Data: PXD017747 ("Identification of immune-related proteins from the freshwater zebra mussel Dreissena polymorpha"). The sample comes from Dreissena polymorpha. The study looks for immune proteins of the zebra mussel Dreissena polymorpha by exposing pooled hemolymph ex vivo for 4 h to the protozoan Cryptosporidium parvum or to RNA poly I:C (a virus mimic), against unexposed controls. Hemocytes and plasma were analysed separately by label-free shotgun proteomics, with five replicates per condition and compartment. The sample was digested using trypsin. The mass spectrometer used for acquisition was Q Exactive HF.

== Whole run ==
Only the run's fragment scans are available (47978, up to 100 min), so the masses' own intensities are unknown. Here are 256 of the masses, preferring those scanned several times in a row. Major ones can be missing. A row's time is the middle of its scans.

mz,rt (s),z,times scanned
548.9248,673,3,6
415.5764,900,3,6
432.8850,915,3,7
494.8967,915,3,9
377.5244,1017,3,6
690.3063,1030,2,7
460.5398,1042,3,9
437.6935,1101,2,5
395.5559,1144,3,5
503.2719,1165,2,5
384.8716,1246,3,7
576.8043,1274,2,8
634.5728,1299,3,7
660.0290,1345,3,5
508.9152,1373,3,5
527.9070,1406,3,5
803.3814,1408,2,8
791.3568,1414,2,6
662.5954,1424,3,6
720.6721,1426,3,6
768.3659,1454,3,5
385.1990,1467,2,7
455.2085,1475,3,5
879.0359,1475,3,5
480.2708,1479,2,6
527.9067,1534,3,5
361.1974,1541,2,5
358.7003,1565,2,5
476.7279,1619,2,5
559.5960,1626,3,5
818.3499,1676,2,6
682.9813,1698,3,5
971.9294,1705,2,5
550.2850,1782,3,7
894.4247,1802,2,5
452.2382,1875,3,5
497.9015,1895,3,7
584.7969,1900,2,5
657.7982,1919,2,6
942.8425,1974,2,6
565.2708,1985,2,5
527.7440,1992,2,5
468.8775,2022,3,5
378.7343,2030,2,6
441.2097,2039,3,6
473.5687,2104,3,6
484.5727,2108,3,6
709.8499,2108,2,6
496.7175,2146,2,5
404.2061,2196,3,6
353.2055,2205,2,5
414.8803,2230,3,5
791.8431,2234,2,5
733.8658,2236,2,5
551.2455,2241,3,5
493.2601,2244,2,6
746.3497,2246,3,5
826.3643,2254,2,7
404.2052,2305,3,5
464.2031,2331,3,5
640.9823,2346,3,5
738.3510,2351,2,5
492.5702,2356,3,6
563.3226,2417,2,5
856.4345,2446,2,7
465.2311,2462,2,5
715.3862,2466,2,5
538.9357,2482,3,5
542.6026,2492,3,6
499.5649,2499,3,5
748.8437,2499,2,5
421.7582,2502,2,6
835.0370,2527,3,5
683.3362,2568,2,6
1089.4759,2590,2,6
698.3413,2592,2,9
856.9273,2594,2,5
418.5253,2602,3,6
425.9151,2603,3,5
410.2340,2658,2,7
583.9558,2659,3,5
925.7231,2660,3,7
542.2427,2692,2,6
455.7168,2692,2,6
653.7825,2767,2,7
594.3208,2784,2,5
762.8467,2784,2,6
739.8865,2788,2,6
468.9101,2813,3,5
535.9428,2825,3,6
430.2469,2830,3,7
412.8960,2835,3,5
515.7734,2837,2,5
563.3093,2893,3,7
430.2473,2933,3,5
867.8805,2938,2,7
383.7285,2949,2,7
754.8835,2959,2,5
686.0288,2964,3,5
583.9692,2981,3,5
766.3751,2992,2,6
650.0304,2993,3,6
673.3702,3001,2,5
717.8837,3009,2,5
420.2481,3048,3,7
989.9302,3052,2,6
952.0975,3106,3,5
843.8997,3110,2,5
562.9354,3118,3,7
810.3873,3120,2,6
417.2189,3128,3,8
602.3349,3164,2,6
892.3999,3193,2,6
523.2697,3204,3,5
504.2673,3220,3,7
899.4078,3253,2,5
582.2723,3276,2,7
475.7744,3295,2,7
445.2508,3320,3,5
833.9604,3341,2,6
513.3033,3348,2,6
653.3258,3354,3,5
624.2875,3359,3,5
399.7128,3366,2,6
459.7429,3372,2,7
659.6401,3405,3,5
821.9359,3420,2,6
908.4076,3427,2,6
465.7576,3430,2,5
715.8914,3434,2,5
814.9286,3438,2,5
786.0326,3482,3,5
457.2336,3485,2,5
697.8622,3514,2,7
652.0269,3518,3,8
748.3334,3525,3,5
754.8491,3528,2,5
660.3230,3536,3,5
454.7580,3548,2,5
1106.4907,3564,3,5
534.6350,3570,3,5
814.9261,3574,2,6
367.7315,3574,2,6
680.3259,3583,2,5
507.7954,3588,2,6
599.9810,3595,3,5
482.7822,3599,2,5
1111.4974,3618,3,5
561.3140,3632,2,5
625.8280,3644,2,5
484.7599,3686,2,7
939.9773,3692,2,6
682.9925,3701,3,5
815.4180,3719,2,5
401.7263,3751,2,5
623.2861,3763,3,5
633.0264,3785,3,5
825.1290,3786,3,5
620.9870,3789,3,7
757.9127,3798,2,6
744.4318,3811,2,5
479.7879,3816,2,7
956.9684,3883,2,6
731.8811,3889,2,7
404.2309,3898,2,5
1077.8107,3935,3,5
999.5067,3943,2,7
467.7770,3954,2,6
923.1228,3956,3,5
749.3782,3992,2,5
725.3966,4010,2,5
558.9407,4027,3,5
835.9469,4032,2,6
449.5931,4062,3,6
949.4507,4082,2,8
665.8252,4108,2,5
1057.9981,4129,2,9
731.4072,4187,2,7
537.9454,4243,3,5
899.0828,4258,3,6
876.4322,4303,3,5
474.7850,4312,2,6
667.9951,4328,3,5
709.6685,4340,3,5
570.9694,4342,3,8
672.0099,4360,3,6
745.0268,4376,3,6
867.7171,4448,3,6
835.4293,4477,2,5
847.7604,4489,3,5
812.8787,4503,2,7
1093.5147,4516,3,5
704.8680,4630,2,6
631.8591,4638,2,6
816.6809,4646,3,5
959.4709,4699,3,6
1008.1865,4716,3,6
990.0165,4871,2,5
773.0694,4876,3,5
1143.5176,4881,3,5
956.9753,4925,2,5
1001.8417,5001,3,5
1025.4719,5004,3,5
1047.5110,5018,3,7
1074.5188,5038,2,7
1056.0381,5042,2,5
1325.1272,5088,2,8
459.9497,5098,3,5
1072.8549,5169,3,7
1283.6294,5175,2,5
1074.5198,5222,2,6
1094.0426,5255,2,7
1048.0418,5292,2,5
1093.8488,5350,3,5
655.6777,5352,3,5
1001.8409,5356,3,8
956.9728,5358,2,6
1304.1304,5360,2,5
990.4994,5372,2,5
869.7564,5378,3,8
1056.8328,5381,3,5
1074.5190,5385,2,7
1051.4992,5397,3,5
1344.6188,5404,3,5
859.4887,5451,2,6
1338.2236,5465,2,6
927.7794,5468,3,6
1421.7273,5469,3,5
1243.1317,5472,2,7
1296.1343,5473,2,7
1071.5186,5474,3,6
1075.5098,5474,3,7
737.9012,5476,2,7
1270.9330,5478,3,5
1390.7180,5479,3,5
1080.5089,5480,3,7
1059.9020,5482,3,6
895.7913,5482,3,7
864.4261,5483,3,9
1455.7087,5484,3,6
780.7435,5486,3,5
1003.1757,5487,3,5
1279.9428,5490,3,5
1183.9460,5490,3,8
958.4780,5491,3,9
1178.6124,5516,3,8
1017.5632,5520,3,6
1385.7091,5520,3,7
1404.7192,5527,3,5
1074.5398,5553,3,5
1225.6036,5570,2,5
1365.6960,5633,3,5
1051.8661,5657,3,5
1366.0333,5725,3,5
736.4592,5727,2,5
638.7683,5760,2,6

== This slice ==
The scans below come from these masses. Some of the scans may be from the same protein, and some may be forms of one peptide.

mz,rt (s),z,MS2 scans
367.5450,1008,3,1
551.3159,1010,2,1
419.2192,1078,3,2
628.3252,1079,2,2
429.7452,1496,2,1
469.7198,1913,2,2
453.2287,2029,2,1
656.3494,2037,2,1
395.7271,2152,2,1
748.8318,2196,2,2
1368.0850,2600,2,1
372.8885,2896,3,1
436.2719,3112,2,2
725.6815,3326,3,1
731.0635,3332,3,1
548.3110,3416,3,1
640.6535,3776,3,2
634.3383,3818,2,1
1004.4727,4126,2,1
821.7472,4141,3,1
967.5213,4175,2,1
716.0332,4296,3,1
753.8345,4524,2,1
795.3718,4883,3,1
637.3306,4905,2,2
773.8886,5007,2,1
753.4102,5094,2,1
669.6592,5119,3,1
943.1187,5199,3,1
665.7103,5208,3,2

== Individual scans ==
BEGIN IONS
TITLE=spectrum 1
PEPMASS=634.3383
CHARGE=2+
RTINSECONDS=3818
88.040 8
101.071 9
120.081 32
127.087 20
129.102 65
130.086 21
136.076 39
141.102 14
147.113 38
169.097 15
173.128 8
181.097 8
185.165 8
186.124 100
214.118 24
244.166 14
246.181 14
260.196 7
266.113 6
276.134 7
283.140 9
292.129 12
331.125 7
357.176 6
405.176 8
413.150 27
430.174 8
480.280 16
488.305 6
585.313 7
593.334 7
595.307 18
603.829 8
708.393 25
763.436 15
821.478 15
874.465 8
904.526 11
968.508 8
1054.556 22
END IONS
Matches:
1. NVYQFQEVLK (confidence 0.99)
Identified fragments:
- 101.071: immonium Q
- 120.081: immonium F
- 129.102: y1-H2O
- 130.086: y1-NH3
- 136.076: immonium Y
- 147.113: y1
- 186.124: a2
- 214.118: b2
- 260.196: y2
- 276.134: internal QF
- 292.129: internal YQ
- 357.176: internal QEV
- 405.176: internal FQE
- 488.305: y4
- 763.436: y6
- 874.465: y7-NH3
- 1054.556: y8

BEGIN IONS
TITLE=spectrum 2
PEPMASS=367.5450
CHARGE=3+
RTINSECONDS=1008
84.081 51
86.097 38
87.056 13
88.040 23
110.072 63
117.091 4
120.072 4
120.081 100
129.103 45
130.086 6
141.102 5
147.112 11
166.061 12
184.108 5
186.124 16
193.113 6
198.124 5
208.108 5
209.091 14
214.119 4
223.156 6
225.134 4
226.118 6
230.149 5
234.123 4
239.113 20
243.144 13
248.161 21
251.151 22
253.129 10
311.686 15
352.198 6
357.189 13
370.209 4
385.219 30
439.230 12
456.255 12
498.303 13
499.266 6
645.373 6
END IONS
Matches:
1. NKNVFIHTK (confidence 0.99)
Identified fragments:
- 84.081: immonium K-NH3
- 86.097: immonium L/I
- 87.056: a1
- 110.072: immonium H
- 120.081: immonium F
- 129.103: y1-H2O
- 130.086: y1-NH3
- 147.112: y1
- 184.108: y3-H2O²⁺
- 186.124: internal NV-CO
- 193.113: y3²⁺
- 214.119: internal NV
- 223.156: internal IH-CO
- 225.134: b2-H2O
- 226.118: b2-NH3
- 230.149: y2-H2O
- 239.113: internal HT
- 243.144: b2
- 248.161: y2
- 251.151: internal IH
- 352.198: internal IHT
- 357.189: b3
- 385.219: y3
- 439.230: b4-NH3
- 456.255: b4
- 498.303: y4
- 499.266: internal FIHT
- 645.373: y5

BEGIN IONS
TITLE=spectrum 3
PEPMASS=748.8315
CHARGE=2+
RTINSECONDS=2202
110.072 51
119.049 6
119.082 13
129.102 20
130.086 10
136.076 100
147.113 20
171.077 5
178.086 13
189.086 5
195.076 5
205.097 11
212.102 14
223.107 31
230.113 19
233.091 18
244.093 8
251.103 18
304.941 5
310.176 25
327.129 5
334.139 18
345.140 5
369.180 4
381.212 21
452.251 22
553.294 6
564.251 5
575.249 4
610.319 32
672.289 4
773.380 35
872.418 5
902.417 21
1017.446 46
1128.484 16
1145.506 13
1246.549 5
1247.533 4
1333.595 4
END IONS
Matches:
1. YSTQDEYGTAAYK (confidence 0.99)
Identified fragments:
- 129.102: y1-H2O
- 130.086: y1-NH3
- 136.076: immonium Y
- 147.113: y1
- 171.077: internal ST-H2O
- 189.086: internal ST
- 212.102: internal TQ-H2O
- 223.107: a2
- 230.113: internal TQ
- 233.091: b2-H2O
- 244.093: internal QD
- 251.103: b2
- 310.176: y2
- 327.129: internal TQD-H2O
- 334.139: b3-H2O
- 345.140: internal TQD
- 381.212: y3
- 452.251: y4
- 553.294: y5
- 564.251: y10-H2O²⁺
- 610.319: y6
- 773.380: y7
- 902.417: y8
- 1017.446: y9
- 1128.484: y10-NH3
- 1145.506: y10
- 1246.549: y11
- 1333.595: y12

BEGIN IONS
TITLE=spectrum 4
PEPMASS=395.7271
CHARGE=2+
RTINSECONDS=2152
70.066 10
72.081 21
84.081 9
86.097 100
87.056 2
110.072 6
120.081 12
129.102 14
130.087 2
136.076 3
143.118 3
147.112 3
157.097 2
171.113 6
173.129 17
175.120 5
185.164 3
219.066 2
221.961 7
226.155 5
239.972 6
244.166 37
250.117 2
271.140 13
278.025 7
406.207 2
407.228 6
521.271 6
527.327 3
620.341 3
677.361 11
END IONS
Matches:
1. LGVNYPK (confidence 0.99)
Identified fragments:
- 70.066: immonium P
- 72.081: immonium V
- 84.081: immonium K-NH3
- 86.097: immonium L/I
- 87.056: immonium N
- 129.102: y1-H2O
- 130.087: y1-NH3
- 136.076: immonium Y
- 143.118: a2
- 147.112: y1
- 157.097: internal GV
- 171.113: b2
- 226.155: y2-H2O
- 244.166: y2
- 271.140: internal GVN
- 407.228: y3
- 521.271: y4
- 620.341: y5
- 677.361: y6

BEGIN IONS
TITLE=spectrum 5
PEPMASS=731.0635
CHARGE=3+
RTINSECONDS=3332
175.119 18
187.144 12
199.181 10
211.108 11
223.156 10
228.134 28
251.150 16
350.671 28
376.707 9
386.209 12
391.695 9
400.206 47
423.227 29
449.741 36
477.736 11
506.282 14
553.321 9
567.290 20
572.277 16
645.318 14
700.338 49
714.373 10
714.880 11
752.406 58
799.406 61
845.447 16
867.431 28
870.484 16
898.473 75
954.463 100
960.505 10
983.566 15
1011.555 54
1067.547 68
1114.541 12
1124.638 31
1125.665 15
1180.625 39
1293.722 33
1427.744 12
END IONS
Matches:
1. TRDAQQVVILISDGKYTQR (confidence 0.99)
Identified fragments:
- 175.119: y1
- 228.134: internal QV
- 350.671: b6²⁺
- 376.707: y6²⁺
- 386.209: y3-H2O
- 391.695: b7-NH3²⁺
- 400.206: b7²⁺
- 449.741: b8²⁺
- 477.736: y8²⁺
- 506.282: b9²⁺
- 567.290: y4
- 572.277: b5
- 700.338: b6
- 752.406: y6
- 799.406: b7
- 867.431: y7
- 870.484: a8
- 898.473: b8
- 954.463: y8
- 983.566: a9
- 1011.555: b9
- 1067.547: y9
- 1124.638: b10
- 1180.625: y10
- 1293.722: y11

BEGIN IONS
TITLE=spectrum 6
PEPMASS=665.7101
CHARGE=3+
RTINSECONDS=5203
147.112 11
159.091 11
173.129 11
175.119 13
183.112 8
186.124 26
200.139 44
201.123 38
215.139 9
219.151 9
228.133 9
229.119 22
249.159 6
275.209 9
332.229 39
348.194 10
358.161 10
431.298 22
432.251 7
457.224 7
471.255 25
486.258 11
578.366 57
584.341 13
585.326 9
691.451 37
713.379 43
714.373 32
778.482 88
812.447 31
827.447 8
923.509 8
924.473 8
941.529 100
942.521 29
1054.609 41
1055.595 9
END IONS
Matches:
1. NLKDLEVELYSIFVGKK (confidence 0.99)
Identified fragments:
- 147.112: y1
- 173.129: internal SI-CO
- 183.112: internal SI-H2O
- 186.124: internal GK
- 200.139: a2
- 201.123: internal SI
- 228.133: b2
- 229.119: internal DL
- 275.209: y2
- 332.229: y3
- 348.194: b6-H2O²⁺
- 358.161: internal DLE
- 431.298: y4
- 471.255: b4
- 486.258: internal KDLE
- 578.366: y5
- 584.341: b5
- 691.451: y6
- 713.379: b6
- 778.482: y7
- 812.447: b7
- 924.473: b8-NH3

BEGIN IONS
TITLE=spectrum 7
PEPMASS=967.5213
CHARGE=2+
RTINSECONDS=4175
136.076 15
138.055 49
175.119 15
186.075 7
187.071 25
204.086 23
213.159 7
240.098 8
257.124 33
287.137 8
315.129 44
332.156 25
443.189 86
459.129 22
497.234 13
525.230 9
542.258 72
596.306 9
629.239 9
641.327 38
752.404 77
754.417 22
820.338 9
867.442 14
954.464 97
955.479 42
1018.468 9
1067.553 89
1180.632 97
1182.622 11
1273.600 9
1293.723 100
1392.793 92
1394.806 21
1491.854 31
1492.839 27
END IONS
Against scan 5, this peptide measures about 257.14 Da lighter. The peaks in common include scan 5's y1, y6, y7, y8, y9, y10 and y11. Moved by the same mass: scan 5's b5 to 315.129 (b3 here), b6 to 443.189 (b4 here), b7 to 542.258 (b5 here), b8 to 641.327 (b6 here), b9 to 754.417 (b7 here).
Matches:
1. DAQQVVILISDGKYTQR (confidence 0.99)
Identified fragments:
- 136.076: immonium Y
- 175.119: y1
- 187.071: b2
- 213.159: internal VI
- 257.124: internal QQ
- 287.137: a3
- 315.129: b3
- 443.189: b4
- 525.230: b5-NH3
- 542.258: b5
- 641.327: b6
- 752.404: y6
- 754.417: b7
- 867.442: y7
- 954.464: y8
- 1067.553: y9
- 1180.632: y10
- 1182.622: b11
- 1293.723: y11
- 1392.793: y12
- 1491.854: y13

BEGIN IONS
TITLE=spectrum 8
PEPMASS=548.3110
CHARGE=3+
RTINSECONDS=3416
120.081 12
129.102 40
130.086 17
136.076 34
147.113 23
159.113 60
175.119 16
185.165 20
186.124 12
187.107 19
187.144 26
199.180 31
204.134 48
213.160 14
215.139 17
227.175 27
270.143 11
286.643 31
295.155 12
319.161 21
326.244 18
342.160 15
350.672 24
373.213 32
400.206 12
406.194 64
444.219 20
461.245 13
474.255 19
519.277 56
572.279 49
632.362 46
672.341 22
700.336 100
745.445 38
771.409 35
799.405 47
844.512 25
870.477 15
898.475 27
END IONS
Relative to scan 5, the neutral mass is about 548.26 Da lighter. The peaks in common include scan 5's b5, b6, b6²⁺, b7, b7²⁺ and b8. Shifted by that mass: that scan's y9 to 519.277 (y5 here), y10 to 632.362 (y6 here).
Matches:
1. TRDAQQVVILISDGK (confidence 0.99)
Identified fragments:
- 129.102: y1-H2O
- 130.086: y1-NH3
- 147.113: y1
- 185.165: internal VI-CO
- 186.124: y2-H2O
- 187.107: y2-NH3
- 199.180: internal IL-CO
- 204.134: y2
- 213.160: internal VI
- 227.175: internal IL
- 286.643: b5²⁺
- 319.161: y3
- 326.244: internal VIL
- 342.160: b6-NH3²⁺
- 350.672: b6²⁺
- 400.206: b7²⁺
- 406.194: y4
- 444.219: b4
- 519.277: y5
- 572.279: b5
- 632.362: y6
- 672.341: a6
- 700.336: b6
- 745.445: y7
- 771.409: a7
- 799.405: b7
- 844.512: y8
- 870.477: a8
- 898.475: b8

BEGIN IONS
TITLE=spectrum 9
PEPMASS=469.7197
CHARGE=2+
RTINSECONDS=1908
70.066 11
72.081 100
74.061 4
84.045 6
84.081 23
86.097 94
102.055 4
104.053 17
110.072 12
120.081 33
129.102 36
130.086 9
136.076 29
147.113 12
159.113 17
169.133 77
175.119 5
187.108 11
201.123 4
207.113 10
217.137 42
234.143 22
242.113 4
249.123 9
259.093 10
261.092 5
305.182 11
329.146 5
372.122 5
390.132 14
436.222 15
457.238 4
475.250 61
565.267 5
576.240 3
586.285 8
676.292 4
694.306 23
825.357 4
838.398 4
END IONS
Matches:
1. LMEEMASK (confidence 0.99)
Identified fragments:
- 84.045: immonium E-H2O
- 84.081: immonium K-NH3
- 86.097: immonium L/I
- 102.055: immonium E
- 104.053: immonium M
- 129.102: y1-H2O
- 130.086: y1-NH3
- 147.113: y1
- 217.137: a2
- 234.143: y2
- 305.182: y3
- 372.122: internal MEE-H2O
- 390.132: internal MEE
- 436.222: y4
- 565.267: y5
- 676.292: y6-H2O
- 694.306: y6
- 825.357: y7

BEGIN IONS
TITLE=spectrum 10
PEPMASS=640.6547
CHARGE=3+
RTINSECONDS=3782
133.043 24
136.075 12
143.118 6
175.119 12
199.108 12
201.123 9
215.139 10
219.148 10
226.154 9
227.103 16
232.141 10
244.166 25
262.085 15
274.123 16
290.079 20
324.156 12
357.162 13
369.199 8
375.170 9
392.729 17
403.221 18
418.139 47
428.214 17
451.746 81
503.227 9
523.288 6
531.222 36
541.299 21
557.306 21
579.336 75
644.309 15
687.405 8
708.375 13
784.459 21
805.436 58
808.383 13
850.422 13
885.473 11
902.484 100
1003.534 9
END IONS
Matches:
1. C[Carbamidomethyl]EQIIC[Carbamidomethyl]LTPPEPLHGR (confidence 0.99)
Identified fragments:
- 133.043: a1
- 175.119: y1
- 199.108: internal TP
- 215.139: internal LT
- 227.103: internal PE
- 232.141: y2
- 262.085: a2
- 274.123: internal IC[Carbamidomethyl]
- 290.079: b2
- 324.156: internal PPE
- 357.162: internal C[Carbamidomethyl]LT-H2O
- 369.199: y3
- 375.170: internal C[Carbamidomethyl]LT
- 403.221: y7²⁺
- 418.139: b3
- 451.746: y8²⁺
- 503.227: a4
- 531.222: b4
- 579.336: y5
- 644.309: b5
- 708.375: y6
- 805.436: y7
- 902.484: y8
- 1003.534: y9

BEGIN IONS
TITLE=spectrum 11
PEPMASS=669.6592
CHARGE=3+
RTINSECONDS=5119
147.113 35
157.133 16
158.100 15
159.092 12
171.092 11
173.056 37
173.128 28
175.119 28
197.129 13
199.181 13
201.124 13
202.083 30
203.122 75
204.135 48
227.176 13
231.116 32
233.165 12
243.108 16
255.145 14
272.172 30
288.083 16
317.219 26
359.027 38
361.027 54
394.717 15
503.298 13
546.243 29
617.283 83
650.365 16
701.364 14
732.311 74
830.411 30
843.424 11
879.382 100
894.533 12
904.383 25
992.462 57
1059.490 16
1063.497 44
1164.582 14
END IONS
Matches:
1. DGDSNQLLYDVHFWIGK (confidence 0.99)
Identified fragments:
- 147.113: y1
- 159.092: immonium W
- 173.056: b2
- 204.135: y2
- 288.083: b3
- 317.219: y3
- 503.298: y4
- 650.365: y5
- 1164.582: y9
Probably co-isolated: MVVTGAAAEIALFDAC[Carbamidomethyl]NPR, 3+, precursor 669.33. Ions: y1 175.119, b2 231.116, y2 272.172, y4 546.243, y5 617.283, b8 701.364, y6 732.311, b9 830.411, y7 879.382, y8 992.462, y9 1063.497

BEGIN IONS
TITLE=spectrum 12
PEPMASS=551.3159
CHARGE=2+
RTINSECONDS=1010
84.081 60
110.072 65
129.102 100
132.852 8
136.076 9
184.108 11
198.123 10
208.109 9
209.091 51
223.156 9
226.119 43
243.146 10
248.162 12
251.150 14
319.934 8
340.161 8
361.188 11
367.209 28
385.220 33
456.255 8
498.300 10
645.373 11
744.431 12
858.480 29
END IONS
Matches:
1. NKNVFIHTK picked at isotope +1 (confidence 0.99)
Identified fragments:
- 84.081: immonium K-NH3
- 110.072: immonium H
- 129.102: y1-H2O
- 223.156: internal IH-CO
- 226.119: b2-NH3
- 243.146: b2
- 248.162: y2
- 251.150: internal IH
- 340.161: b3-NH3
- 361.188: internal NVF
- 367.209: y3-H2O
- 385.220: y3
- 456.255: b4
- 498.300: y4
- 645.373: y5
- 744.431: y6
- 858.480: y7

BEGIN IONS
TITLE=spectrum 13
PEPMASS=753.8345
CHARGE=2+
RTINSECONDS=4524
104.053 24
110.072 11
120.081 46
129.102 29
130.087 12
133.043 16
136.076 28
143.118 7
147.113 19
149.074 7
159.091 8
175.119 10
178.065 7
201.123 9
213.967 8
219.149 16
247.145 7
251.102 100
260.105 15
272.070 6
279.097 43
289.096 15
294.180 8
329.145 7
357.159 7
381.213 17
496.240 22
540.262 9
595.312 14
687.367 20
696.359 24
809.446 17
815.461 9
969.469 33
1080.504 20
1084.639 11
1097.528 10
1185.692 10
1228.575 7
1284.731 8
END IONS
Matches:
1. DYMQC[Carbamidomethyl]LTVDSFK (confidence 0.99)
Identified fragments:
- 104.053: immonium M
- 120.081: immonium F
- 129.102: y1-H2O
- 130.087: y1-NH3
- 133.043: immonium C(cam)
- 136.076: immonium Y
- 147.113: y1
- 201.123: internal TV
- 251.102: a2
- 260.105: internal MQ
- 279.097: b2
- 289.096: internal QC[Carbamidomethyl]
- 294.180: y2
- 381.213: y3
- 496.240: y4
- 540.262: y9-H2O²⁺
- 595.312: y5
- 696.359: y6
- 809.446: y7
- 969.469: y8
- 1080.504: y9-NH3
- 1097.528: y9
- 1228.575: y10

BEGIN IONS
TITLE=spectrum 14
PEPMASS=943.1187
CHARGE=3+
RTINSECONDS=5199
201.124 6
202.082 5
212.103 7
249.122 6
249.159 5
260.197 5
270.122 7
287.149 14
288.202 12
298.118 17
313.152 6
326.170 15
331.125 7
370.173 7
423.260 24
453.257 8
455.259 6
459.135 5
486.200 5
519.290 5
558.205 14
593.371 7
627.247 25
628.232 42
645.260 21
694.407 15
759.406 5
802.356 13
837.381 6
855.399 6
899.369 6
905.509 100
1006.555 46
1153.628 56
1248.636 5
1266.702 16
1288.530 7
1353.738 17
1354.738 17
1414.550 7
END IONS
Matches:
1. QWSNEPIDC[Carbamidomethyl]TGWSLFTPNTGIYLK (confidence 0.99)
Identified fragments:
- 201.124: internal SL
- 202.082: internal SN
- 212.103: internal PN
- 249.122: internal FT
- 260.197: y2
- 287.149: a2
- 298.118: b2-NH3
- 313.152: internal TPN
- 326.170: internal PID
- 331.125: internal SNE
- 370.173: internal PNTG
- 423.260: y3
- 453.257: y8²⁺
- 486.200: internal PIDC[Carbamidomethyl]
- 593.371: y5
- 627.247: b5-H2O
- 628.232: b5-NH3
- 645.260: b5
- 694.407: y6
- 837.381: b7-H2O
- 855.399: b7
- 905.509: y8
- 1006.555: y9
- 1153.628: y10
- 1266.702: y11
- 1288.530: b11
- 1353.738: y12
- 1354.738: y12 13C

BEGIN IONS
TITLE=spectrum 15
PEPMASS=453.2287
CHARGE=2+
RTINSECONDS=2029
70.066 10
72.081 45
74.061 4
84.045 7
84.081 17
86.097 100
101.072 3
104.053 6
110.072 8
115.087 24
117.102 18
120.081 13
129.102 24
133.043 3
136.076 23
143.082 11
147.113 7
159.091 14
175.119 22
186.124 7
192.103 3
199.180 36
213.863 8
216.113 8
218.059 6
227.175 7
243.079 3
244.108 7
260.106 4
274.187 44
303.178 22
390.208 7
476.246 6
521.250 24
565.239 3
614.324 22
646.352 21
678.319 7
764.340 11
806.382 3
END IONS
Matches:
1. VC[Carbamidomethyl]GLSDVR (confidence 0.98)
Identified fragments:
- 72.081: immonium V
- 86.097: immonium L/I
- 133.043: immonium C(cam)
- 175.119: y1
- 260.106: b2
- 274.187: y2
- 476.246: y4
- 646.352: y6
- 806.382: y7

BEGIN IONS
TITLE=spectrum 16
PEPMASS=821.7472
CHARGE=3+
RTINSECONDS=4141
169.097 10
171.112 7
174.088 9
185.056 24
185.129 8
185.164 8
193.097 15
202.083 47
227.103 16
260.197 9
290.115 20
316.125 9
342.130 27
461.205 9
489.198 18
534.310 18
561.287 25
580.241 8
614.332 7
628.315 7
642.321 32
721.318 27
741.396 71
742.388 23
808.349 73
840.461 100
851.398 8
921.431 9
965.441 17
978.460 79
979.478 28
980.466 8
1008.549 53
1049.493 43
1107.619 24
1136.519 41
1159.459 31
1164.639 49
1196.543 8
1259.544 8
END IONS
Matches:
1. VLEYHVVPAVGYSAGLSC[Carbamidomethyl]GDELK (confidence 0.99)
Identified fragments:
- 169.097: internal PA
- 171.112: internal AV
- 185.164: a2
- 260.197: y2
- 561.287: y5
- 614.332: a5
- 642.321: b5
- 721.318: y6
- 741.396: b6
- 808.349: y7
- 840.461: b7
- 921.431: y8
- 978.460: y9
- 1008.549: b9
- 1049.493: y10
- 1107.619: b10
- 1136.519: y11
- 1164.639: b11

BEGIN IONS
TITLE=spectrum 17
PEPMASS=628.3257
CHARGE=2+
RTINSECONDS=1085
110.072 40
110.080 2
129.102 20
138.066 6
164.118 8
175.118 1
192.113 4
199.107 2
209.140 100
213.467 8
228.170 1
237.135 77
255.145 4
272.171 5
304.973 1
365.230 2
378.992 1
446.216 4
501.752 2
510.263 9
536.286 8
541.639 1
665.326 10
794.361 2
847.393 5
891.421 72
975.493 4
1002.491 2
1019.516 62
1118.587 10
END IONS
Matches:
1. HVKPEEYTPR (confidence 0.99)
Identified fragments:
- 110.072: immonium H
- 175.118: y1
- 199.107: internal TP
- 209.140: a2
- 228.170: internal VK
- 237.135: b2
- 255.145: y2-NH3
- 272.171: y2
- 365.230: b3
- 446.216: y7²⁺
- 501.752: y8-NH3²⁺
- 510.263: y8²⁺
- 536.286: y4
- 665.326: y5
- 794.361: y6
- 891.421: y7
- 1002.491: y8-NH3
- 1019.516: y8
- 1118.587: y9

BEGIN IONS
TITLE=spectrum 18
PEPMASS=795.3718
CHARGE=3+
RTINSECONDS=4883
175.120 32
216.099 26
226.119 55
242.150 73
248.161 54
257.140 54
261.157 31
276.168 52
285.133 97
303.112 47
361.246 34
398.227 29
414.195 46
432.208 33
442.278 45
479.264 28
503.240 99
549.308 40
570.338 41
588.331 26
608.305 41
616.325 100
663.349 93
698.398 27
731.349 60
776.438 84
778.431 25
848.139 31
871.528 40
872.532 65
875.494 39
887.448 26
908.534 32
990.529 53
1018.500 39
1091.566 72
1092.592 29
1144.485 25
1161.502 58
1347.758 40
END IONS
Matches:
1. HFFAIDSNNDMTDVINGMITK picked at isotope +1 (confidence 0.95)
Identified fragments:
- 248.161: y2
- 257.140: a2
- 285.133: b2
- 303.112: internal NGM
- 361.246: y3
- 414.195: b3-H2O
- 432.208: b3
- 479.264: internal FFAI
- 503.240: b4
- 549.308: y5
- 588.331: a5
- 616.325: b5
- 663.349: y6
- 731.349: b6
- 776.438: y7
- 875.494: y8
- 990.529: y9
- 1091.566: y10
- 1144.485: b10-NH3
- 1161.502: b10

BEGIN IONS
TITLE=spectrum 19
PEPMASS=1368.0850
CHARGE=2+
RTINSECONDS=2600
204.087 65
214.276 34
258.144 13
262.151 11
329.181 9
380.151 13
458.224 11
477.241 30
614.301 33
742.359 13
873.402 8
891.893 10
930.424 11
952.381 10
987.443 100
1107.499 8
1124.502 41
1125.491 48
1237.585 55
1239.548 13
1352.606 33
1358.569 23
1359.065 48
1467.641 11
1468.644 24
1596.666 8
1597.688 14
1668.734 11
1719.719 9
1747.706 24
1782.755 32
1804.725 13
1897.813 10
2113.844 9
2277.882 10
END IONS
Matches: none found

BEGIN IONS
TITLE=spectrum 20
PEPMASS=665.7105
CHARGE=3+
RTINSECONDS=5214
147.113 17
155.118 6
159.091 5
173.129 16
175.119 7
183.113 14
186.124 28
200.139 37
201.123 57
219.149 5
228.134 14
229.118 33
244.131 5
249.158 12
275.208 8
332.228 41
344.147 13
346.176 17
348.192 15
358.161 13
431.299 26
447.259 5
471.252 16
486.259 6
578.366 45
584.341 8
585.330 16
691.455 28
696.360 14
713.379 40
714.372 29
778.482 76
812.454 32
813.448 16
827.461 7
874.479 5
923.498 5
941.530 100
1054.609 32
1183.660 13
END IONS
Same precursor as scan 6 and at about the same time. The peaks in common include that scan's b7, y1, y2, y3, y4, y5, y6 and y7.
Matches:
1. NLKDLEVELYSIFVGKK (confidence 0.99)
Identified fragments:
- 147.113: y1
- 173.129: internal SI-CO
- 183.113: internal SI-H2O
- 186.124: internal GK
- 200.139: a2
- 201.123: internal SI
- 228.134: b2
- 229.118: internal DL
- 244.131: internal KD
- 275.208: y2
- 332.228: y3
- 348.192: b6-H2O²⁺
- 358.161: internal DLE
- 431.299: y4
- 447.259: internal SIFV
- 471.252: b4
- 486.259: internal KDLE
- 578.366: y5
- 584.341: b5
- 691.455: y6
- 696.360: b6-NH3
- 713.379: b6
- 778.482: y7
- 812.454: b7
- 923.498: b8-H2O
- 941.530: y8
- 1054.609: y9
- 1183.660: y10

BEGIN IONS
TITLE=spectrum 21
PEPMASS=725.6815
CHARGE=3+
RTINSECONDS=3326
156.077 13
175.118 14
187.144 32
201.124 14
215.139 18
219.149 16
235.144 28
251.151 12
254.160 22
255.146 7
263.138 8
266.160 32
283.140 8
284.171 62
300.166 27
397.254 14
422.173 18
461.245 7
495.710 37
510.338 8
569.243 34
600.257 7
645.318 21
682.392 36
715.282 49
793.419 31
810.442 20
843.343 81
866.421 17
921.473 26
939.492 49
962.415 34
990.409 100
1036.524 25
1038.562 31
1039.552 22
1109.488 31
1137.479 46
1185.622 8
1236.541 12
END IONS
Matches:
1. RPGC[Carbamidomethyl]EDQFFVEQGDLIHK (confidence 0.99)
Identified fragments:
- 251.151: internal IH
- 254.160: b2
- 266.160: y2-H2O
- 284.171: y2
- 397.254: y3
- 422.173: b7²⁺
- 461.245: y8-H2O²⁺
- 495.710: b8²⁺
- 510.338: y4
- 569.243: b9²⁺
- 600.257: b5
- 682.392: y6
- 715.282: b6
- 793.419: y7-NH3
- 810.442: y7
- 843.343: b7
- 921.473: y8-H2O
- 939.492: y8
- 962.415: a8
- 990.409: b8
- 1038.562: y9
- 1109.488: a9
- 1137.479: b9
- 1185.622: y10
- 1236.541: b10

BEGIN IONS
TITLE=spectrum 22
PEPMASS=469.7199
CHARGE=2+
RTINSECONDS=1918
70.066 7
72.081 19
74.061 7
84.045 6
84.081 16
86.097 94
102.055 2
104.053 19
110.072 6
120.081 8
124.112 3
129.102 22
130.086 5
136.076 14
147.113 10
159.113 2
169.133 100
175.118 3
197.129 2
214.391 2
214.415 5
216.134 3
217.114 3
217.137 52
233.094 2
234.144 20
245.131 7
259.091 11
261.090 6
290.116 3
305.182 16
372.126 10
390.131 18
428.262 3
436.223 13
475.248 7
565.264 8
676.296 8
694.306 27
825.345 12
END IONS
Same precursor as scan 9 and at about the same time. Shared peaks include that scan's y1, y2, y3, y4, y5, y6 and y7.
Matches:
1. LMEEMASK (confidence 0.99)
Identified fragments:
- 84.045: immonium E-H2O
- 84.081: immonium K-NH3
- 86.097: immonium L/I
- 102.055: immonium E
- 104.053: immonium M
- 129.102: y1-H2O
- 130.086: y1-NH3
- 147.113: y1
- 216.134: y2-H2O
- 217.137: a2
- 233.094: internal ME-CO
- 234.144: y2
- 245.131: b2
- 259.091: internal EE
- 261.090: internal ME
- 290.116: internal MAS
- 305.182: y3
- 390.131: internal MEE
- 436.223: y4
- 565.264: y5
- 676.296: y6-H2O
- 694.306: y6
- 825.345: y7

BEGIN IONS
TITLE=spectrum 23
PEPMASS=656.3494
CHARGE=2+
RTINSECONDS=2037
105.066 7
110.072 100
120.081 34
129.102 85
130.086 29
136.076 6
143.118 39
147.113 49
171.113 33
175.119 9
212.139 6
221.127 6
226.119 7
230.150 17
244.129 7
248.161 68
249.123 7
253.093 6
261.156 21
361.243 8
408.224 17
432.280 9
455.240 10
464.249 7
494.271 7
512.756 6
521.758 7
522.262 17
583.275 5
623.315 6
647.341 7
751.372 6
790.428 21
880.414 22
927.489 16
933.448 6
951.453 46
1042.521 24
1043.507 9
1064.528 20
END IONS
Matches:
1. GLVDHTQEAITK (confidence 0.99)
Identified fragments:
- 110.072: immonium H
- 129.102: y1-H2O
- 130.086: y1-NH3
- 143.118: a2
- 147.113: y1
- 171.113: b2
- 230.150: y2-H2O
- 248.161: y2
- 253.093: internal DH
- 361.243: y3
- 432.280: y4
- 455.240: y8-H2O²⁺
- 464.249: y8²⁺
- 494.271: a5
- 512.756: y9-H2O²⁺
- 521.758: y9²⁺
- 522.262: b5
- 623.315: b6
- 647.341: precursor-H2O²⁺
- 751.372: b7
- 790.428: y7
- 880.414: b8
- 927.489: y8
- 933.448: b9-H2O
- 951.453: b9
- 1042.521: y9
- 1064.528: b10

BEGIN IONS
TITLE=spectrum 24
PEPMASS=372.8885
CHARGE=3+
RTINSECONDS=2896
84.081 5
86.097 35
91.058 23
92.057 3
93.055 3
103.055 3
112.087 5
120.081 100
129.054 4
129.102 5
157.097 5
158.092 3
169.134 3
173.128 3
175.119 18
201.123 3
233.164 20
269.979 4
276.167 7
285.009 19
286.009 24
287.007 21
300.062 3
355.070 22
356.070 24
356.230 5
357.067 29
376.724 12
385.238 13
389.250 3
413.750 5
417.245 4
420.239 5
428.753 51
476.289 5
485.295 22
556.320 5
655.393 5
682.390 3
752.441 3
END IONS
Matches:
1. FLSPVRLER (confidence 0.99)
Identified fragments:
- 86.097: immonium L/I
- 112.087: immonium R-NH3
- 120.081: immonium F
- 158.092: y1-NH3
- 173.128: internal LS-CO
- 175.119: y1
- 201.123: internal LS
- 233.164: a2
- 376.724: y6-NH3²⁺
- 385.238: y6²⁺
- 417.245: y3
- 420.239: y7-NH3²⁺
- 428.753: y7²⁺
- 476.289: y8-H2O²⁺
- 485.295: y8²⁺
- 556.320: y4-NH3
- 655.393: y5-NH3
- 752.441: y6-NH3

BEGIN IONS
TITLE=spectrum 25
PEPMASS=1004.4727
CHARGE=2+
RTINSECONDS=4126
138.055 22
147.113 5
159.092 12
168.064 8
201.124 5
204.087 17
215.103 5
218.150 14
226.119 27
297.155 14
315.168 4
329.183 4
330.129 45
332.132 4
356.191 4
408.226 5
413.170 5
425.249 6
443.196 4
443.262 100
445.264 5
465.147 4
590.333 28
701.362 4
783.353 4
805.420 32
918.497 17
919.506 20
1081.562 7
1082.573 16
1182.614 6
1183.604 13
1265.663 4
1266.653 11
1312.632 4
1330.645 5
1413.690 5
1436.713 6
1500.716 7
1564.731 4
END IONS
Matches: unidentified
Some peaks fit a peptide that may have been co-isolated: VDDLSM[Oxidation]M[Oxidation]TYLSQFPQAK, 2+, precursor 1003.46. Ions: y1 147.113, b2 215.103, y2 218.150, b3 330.129, y4 443.262, y5 590.333, y7 805.420, y9 1081.562, y10 1182.614

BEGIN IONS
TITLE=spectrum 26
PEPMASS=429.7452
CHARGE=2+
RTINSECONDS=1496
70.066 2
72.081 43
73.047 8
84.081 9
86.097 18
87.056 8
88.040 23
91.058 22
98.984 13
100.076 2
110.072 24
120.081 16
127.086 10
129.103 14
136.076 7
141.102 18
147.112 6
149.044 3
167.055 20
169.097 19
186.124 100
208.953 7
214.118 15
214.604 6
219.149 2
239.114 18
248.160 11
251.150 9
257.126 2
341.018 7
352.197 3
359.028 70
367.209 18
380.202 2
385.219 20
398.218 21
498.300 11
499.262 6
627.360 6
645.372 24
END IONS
Relative to scan 2, this peptide measures about 242.14 Da lighter. Recurring here: scan 2's y1, y2, y3, y4 and y5. Shifted by that mass: that scan's b4 to 214.118 (b2 here).
Matches:
1. NVFIHTK (confidence 0.99)
Identified fragments:
- 72.081: immonium V
- 84.081: immonium K-NH3
- 86.097: immonium L/I
- 87.056: a1
- 110.072: immonium H
- 120.081: immonium F
- 129.103: y1-H2O
- 147.112: y1
- 186.124: a2
- 214.118: b2
- 239.114: internal HT
- 248.160: y2
- 251.150: internal IH
- 352.197: internal IHT
- 367.209: y3-H2O
- 385.219: y3
- 398.218: internal FIH
- 498.300: y4
- 499.262: internal FIHT
- 627.360: y5-H2O
- 645.372: y5

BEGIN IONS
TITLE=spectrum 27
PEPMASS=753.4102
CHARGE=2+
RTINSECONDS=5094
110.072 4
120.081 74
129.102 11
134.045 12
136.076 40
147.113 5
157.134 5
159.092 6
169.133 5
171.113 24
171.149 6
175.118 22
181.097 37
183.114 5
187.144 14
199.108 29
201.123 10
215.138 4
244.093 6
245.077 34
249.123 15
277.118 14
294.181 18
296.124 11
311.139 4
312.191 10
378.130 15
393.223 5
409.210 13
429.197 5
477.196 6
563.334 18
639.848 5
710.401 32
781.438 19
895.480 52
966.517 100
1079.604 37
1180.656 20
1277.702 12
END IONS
Matches:
1. LDPTIANAFGIAFR (confidence 0.99)
Identified fragments:
- 120.081: immonium F
- 171.113: internal GI
- 175.118: y1
- 181.097: internal PT-H2O
- 187.144: internal TI-CO
- 199.108: internal PT
- 201.123: a2
- 215.138: internal TI
- 294.181: internal PTI-H2O
- 312.191: internal PTI
- 393.223: y3
- 409.210: b4-H2O
- 563.334: y5
- 710.401: y6
- 781.438: y7
- 895.480: y8
- 966.517: y9
- 1079.604: y10
- 1180.656: y11
- 1277.702: y12

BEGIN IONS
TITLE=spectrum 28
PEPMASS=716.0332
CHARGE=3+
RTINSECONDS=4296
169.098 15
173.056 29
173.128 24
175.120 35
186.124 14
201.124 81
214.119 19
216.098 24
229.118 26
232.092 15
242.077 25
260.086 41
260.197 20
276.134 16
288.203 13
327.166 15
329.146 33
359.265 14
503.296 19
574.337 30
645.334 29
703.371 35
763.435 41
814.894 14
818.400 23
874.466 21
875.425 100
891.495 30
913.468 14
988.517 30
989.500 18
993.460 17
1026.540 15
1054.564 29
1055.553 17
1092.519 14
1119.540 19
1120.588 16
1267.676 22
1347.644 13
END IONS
Against scan 1, the neutral mass is about 878.42 Da heavier. The peaks in common include scan 1's y2, y6 and y8. Shifted by that mass: that scan's b2 to 1092.519 (b10 here).
Matches:
1. DGSITNYKNVYQFQEVLK (confidence 0.99)
Identified fragments:
- 173.056: b2
- 232.092: a3
- 242.077: b3-H2O
- 260.086: b3
- 260.197: y2
- 359.265: y3
- 763.435: y6
- 874.466: y7-NH3
- 891.495: y7
- 993.460: b9
- 1054.564: y8
- 1092.519: b10
- 1267.676: y10

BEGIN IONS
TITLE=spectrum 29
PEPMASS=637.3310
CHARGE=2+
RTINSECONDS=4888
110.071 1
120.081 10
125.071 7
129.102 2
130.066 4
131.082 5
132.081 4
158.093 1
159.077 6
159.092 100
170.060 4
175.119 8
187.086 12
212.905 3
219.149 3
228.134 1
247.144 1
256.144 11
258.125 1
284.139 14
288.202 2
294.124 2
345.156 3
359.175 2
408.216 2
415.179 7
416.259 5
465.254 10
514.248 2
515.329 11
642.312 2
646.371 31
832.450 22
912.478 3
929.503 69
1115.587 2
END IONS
Matches:
1. SAWPWMVQLR (confidence 0.99)
Identified fragments:
- 131.082: a2
- 158.093: y1-NH3
- 159.077: b2
- 159.092: immonium W
- 175.119: y1
- 228.134: internal VQ
- 256.144: internal WP-CO
- 258.125: internal AW
- 284.139: internal WP
- 288.202: y2
- 345.156: b3
- 359.175: internal MVQ
- 408.216: y6-NH3²⁺
- 415.179: internal PWM
- 416.259: y3
- 465.254: y7²⁺
- 514.248: internal PWMV
- 515.329: y4
- 646.371: y5
- 832.450: y6
- 912.478: y7-NH3
- 929.503: y7
- 1115.587: y8

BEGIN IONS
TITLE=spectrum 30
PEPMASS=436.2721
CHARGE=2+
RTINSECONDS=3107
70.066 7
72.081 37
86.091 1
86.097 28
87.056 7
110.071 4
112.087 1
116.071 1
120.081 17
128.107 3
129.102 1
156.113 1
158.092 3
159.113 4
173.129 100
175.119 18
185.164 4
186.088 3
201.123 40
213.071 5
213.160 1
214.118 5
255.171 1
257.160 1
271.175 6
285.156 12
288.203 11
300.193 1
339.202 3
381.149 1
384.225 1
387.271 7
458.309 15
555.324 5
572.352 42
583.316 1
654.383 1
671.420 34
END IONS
Matches:
1. SLVNAVIR (confidence 0.99)
Identified fragments:
- 72.081: immonium V
- 86.097: immonium L/I
- 87.056: immonium N
- 112.087: immonium R-NH3
- 158.092: y1-NH3
- 173.129: a2
- 175.119: y1
- 185.164: internal LV-CO
- 186.088: internal NA
- 201.123: b2
- 213.160: internal LV
- 214.118: internal VN
- 271.175: y2-NH3
- 285.156: internal VNA
- 288.203: y2
- 300.193: b3
- 384.225: internal VNAV
- 387.271: y3
- 458.309: y4
- 555.324: y5-NH3
- 572.352: y5
- 671.420: y6

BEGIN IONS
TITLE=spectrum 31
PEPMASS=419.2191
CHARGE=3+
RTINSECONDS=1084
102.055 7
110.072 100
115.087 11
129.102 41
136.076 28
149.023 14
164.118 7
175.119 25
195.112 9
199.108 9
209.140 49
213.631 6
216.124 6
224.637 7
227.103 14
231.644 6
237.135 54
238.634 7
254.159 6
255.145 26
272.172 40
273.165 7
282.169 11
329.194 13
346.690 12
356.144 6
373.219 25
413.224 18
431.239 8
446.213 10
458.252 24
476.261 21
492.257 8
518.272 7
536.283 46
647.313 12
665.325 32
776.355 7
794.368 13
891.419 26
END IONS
Same neutral mass as scan 17, at another charge and at about the same time. Recurring here: scan 17's b2, y1, y2, y4, y5, y6, y7 and y7²⁺.
Matches:
1. HVKPEEYTPR (confidence 0.99)
Identified fragments:
- 102.055: immonium E
- 110.072: immonium H
- 136.076: immonium Y
- 175.119: y1
- 199.108: internal TP
- 209.140: a2
- 227.103: internal PE
- 231.644: b4²⁺
- 237.135: b2
- 254.159: y2-H2O
- 255.145: y2-NH3
- 272.172: y2
- 356.144: internal PEE
- 373.219: y3
- 446.213: y7²⁺
- 518.272: y4-H2O
- 536.283: y4
- 647.313: y5-H2O
- 665.325: y5
- 776.355: y6-H2O
- 794.368: y6
- 891.419: y7

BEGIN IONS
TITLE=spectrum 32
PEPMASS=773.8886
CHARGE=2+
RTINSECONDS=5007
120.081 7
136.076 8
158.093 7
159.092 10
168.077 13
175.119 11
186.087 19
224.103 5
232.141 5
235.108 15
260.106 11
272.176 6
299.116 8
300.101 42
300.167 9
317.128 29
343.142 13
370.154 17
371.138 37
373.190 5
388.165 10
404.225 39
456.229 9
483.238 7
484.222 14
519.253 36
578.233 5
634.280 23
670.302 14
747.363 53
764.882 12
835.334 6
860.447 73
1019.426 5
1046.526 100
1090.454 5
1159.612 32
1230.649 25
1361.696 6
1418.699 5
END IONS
Matches:
1. QGMALWLLDDATGR (confidence 0.75)
Identified fragments:
- 158.093: a2
- 159.092: immonium W
- 168.077: b2-H2O
- 175.119: y1
- 186.087: b2
- 232.141: y2
- 260.106: internal GMA
- 299.116: b3-H2O
- 300.101: b3-NH3
- 317.128: b3
- 370.154: b4-H2O
- 371.138: b4-NH3
- 373.190: internal GMAL
- 388.165: b4
- 404.225: y4
- 483.238: b5-H2O
- 484.222: b5-NH3
- 519.253: y5
- 634.280: y6
- 670.302: b6-NH3
- 747.363: y7
- 764.882: precursor-H2O²⁺
- 860.447: y8
- 1046.526: y9
- 1159.612: y10
- 1230.649: y11
- 1361.696: y12
- 1418.699: y13

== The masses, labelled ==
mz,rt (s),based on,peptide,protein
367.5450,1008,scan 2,NKNVFIHTK,C3/C5 convertase (A0A9D4FB33)
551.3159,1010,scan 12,NKNVFIHTK picked at isotope +1,C3/C5 convertase (A0A9D4FB33)
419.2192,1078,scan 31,HVKPEEYTPR,Actin-modulator (A0A9D4GPX7)
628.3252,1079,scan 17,HVKPEEYTPR,Actin-modulator (A0A9D4GPX7)
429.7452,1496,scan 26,NVFIHTK,C3/C5 convertase (A0A9D4FB33)
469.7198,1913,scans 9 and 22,LMEEMASK,C3/C5 convertase (A0A9D4FB33)
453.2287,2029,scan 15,VC[Carbamidomethyl]GLSDVR,Peroxidase (A0A9D4E0B5)
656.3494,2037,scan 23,GLVDHTQEAITK,Peroxidase (A0A9D4E0B5)
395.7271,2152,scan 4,LGVNYPK,UDP-N-acetylglucosamine diphosphorylase (A0A9D4N328)
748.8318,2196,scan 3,YSTQDEYGTAAYK,Actin-modulator (A0A9D4GPX7)
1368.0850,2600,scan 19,not assigned,-
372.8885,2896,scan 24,FLSPVRLER,UDP-N-acetylglucosamine diphosphorylase (A0A9D4N328)
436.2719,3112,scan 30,SLVNAVIR,C3/C5 convertase (A0A9D4FB33)
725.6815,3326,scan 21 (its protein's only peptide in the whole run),RPGC[Carbamidomethyl]EDQFFVEQGDLIHK,Uncharacterized protein (A0A9D4ILC1) (rests on one peptide)
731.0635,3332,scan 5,TRDAQQVVILISDGKYTQR,C3/C5 convertase (A0A9D4FB33)
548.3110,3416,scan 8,TRDAQQVVILISDGK,C3/C5 convertase (A0A9D4FB33)
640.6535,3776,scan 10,C[Carbamidomethyl]EQIIC[Carbamidomethyl]LTPPEPLHGR,C3/C5 convertase (A0A9D4FB33)
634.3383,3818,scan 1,NVYQFQEVLK,C3/C5 convertase (A0A9D4FB33)
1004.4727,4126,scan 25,not assigned,-
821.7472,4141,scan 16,VLEYHVVPAVGYSAGLSC[Carbamidomethyl]GDELK,FAS1 domain-containing protein (A0A9D4GN94)
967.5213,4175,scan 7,DAQQVVILISDGKYTQR,C3/C5 convertase (A0A9D4FB33)
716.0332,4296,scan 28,DGSITNYKNVYQFQEVLK,C3/C5 convertase (A0A9D4FB33)
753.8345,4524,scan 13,DYMQC[Carbamidomethyl]LTVDSFK,C3/C5 convertase (A0A9D4FB33)
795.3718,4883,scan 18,HFFAIDSNNDMTDVINGMITK picked at isotope +1,C3/C5 convertase (A0A9D4FB33)
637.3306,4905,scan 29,SAWPWMVQLR,C3/C5 convertase (A0A9D4FB33)
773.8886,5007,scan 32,QGMALWLLDDATGR (uncertain),-
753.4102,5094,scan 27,LDPTIANAFGIAFR,Peroxidase (A0A9D4E0B5)
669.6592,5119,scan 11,DGDSNQLLYDVHFWIGK,Actin-modulator (A0A9D4GPX7)
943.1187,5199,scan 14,QWSNEPIDC[Carbamidomethyl]TGWSLFTPNTGIYLK,C3/C5 convertase (A0A9D4FB33)
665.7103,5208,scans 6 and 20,NLKDLEVELYSIFVGKK,C3/C5 convertase (A0A9D4FB33)

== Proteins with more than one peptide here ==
- Scans 1, 2, 5, 6, 7, 8, 9, 10, 12, 13, 14, 18, 20, 22, 26, 28, 29 and 30: 15 peptides of C3/C5 convertase (DPMN_149288, A0A9D4FB33). These scans cover residues 29-46, 60-71, 77-92, 190-213, 219-226, 366-384, 393-409, 418-425, 431-451, 481-490 and 563-571 of its 758 residues.
- Scans 3, 11, 17 and 31: 3 peptides of Actin-modulator (DPMN_121119, A0A9D4GPX7). These scans cover residues 82-111 and 157-166 of its 366 residues.
- Scans 4 and 24: 2 peptides of UDP-N-acetylglucosamine diphosphorylase (DPMN_012763, A0A9D4N328). These scans cover residues 145-151 and 527-535 of its 548 residues.
- Scans 15, 23 and 27: 3 peptides of Peroxidase (DPMN_172076, A0A9D4E0B5). These scans cover residues 127-140, 248-255 and 265-276 of its 425 residues.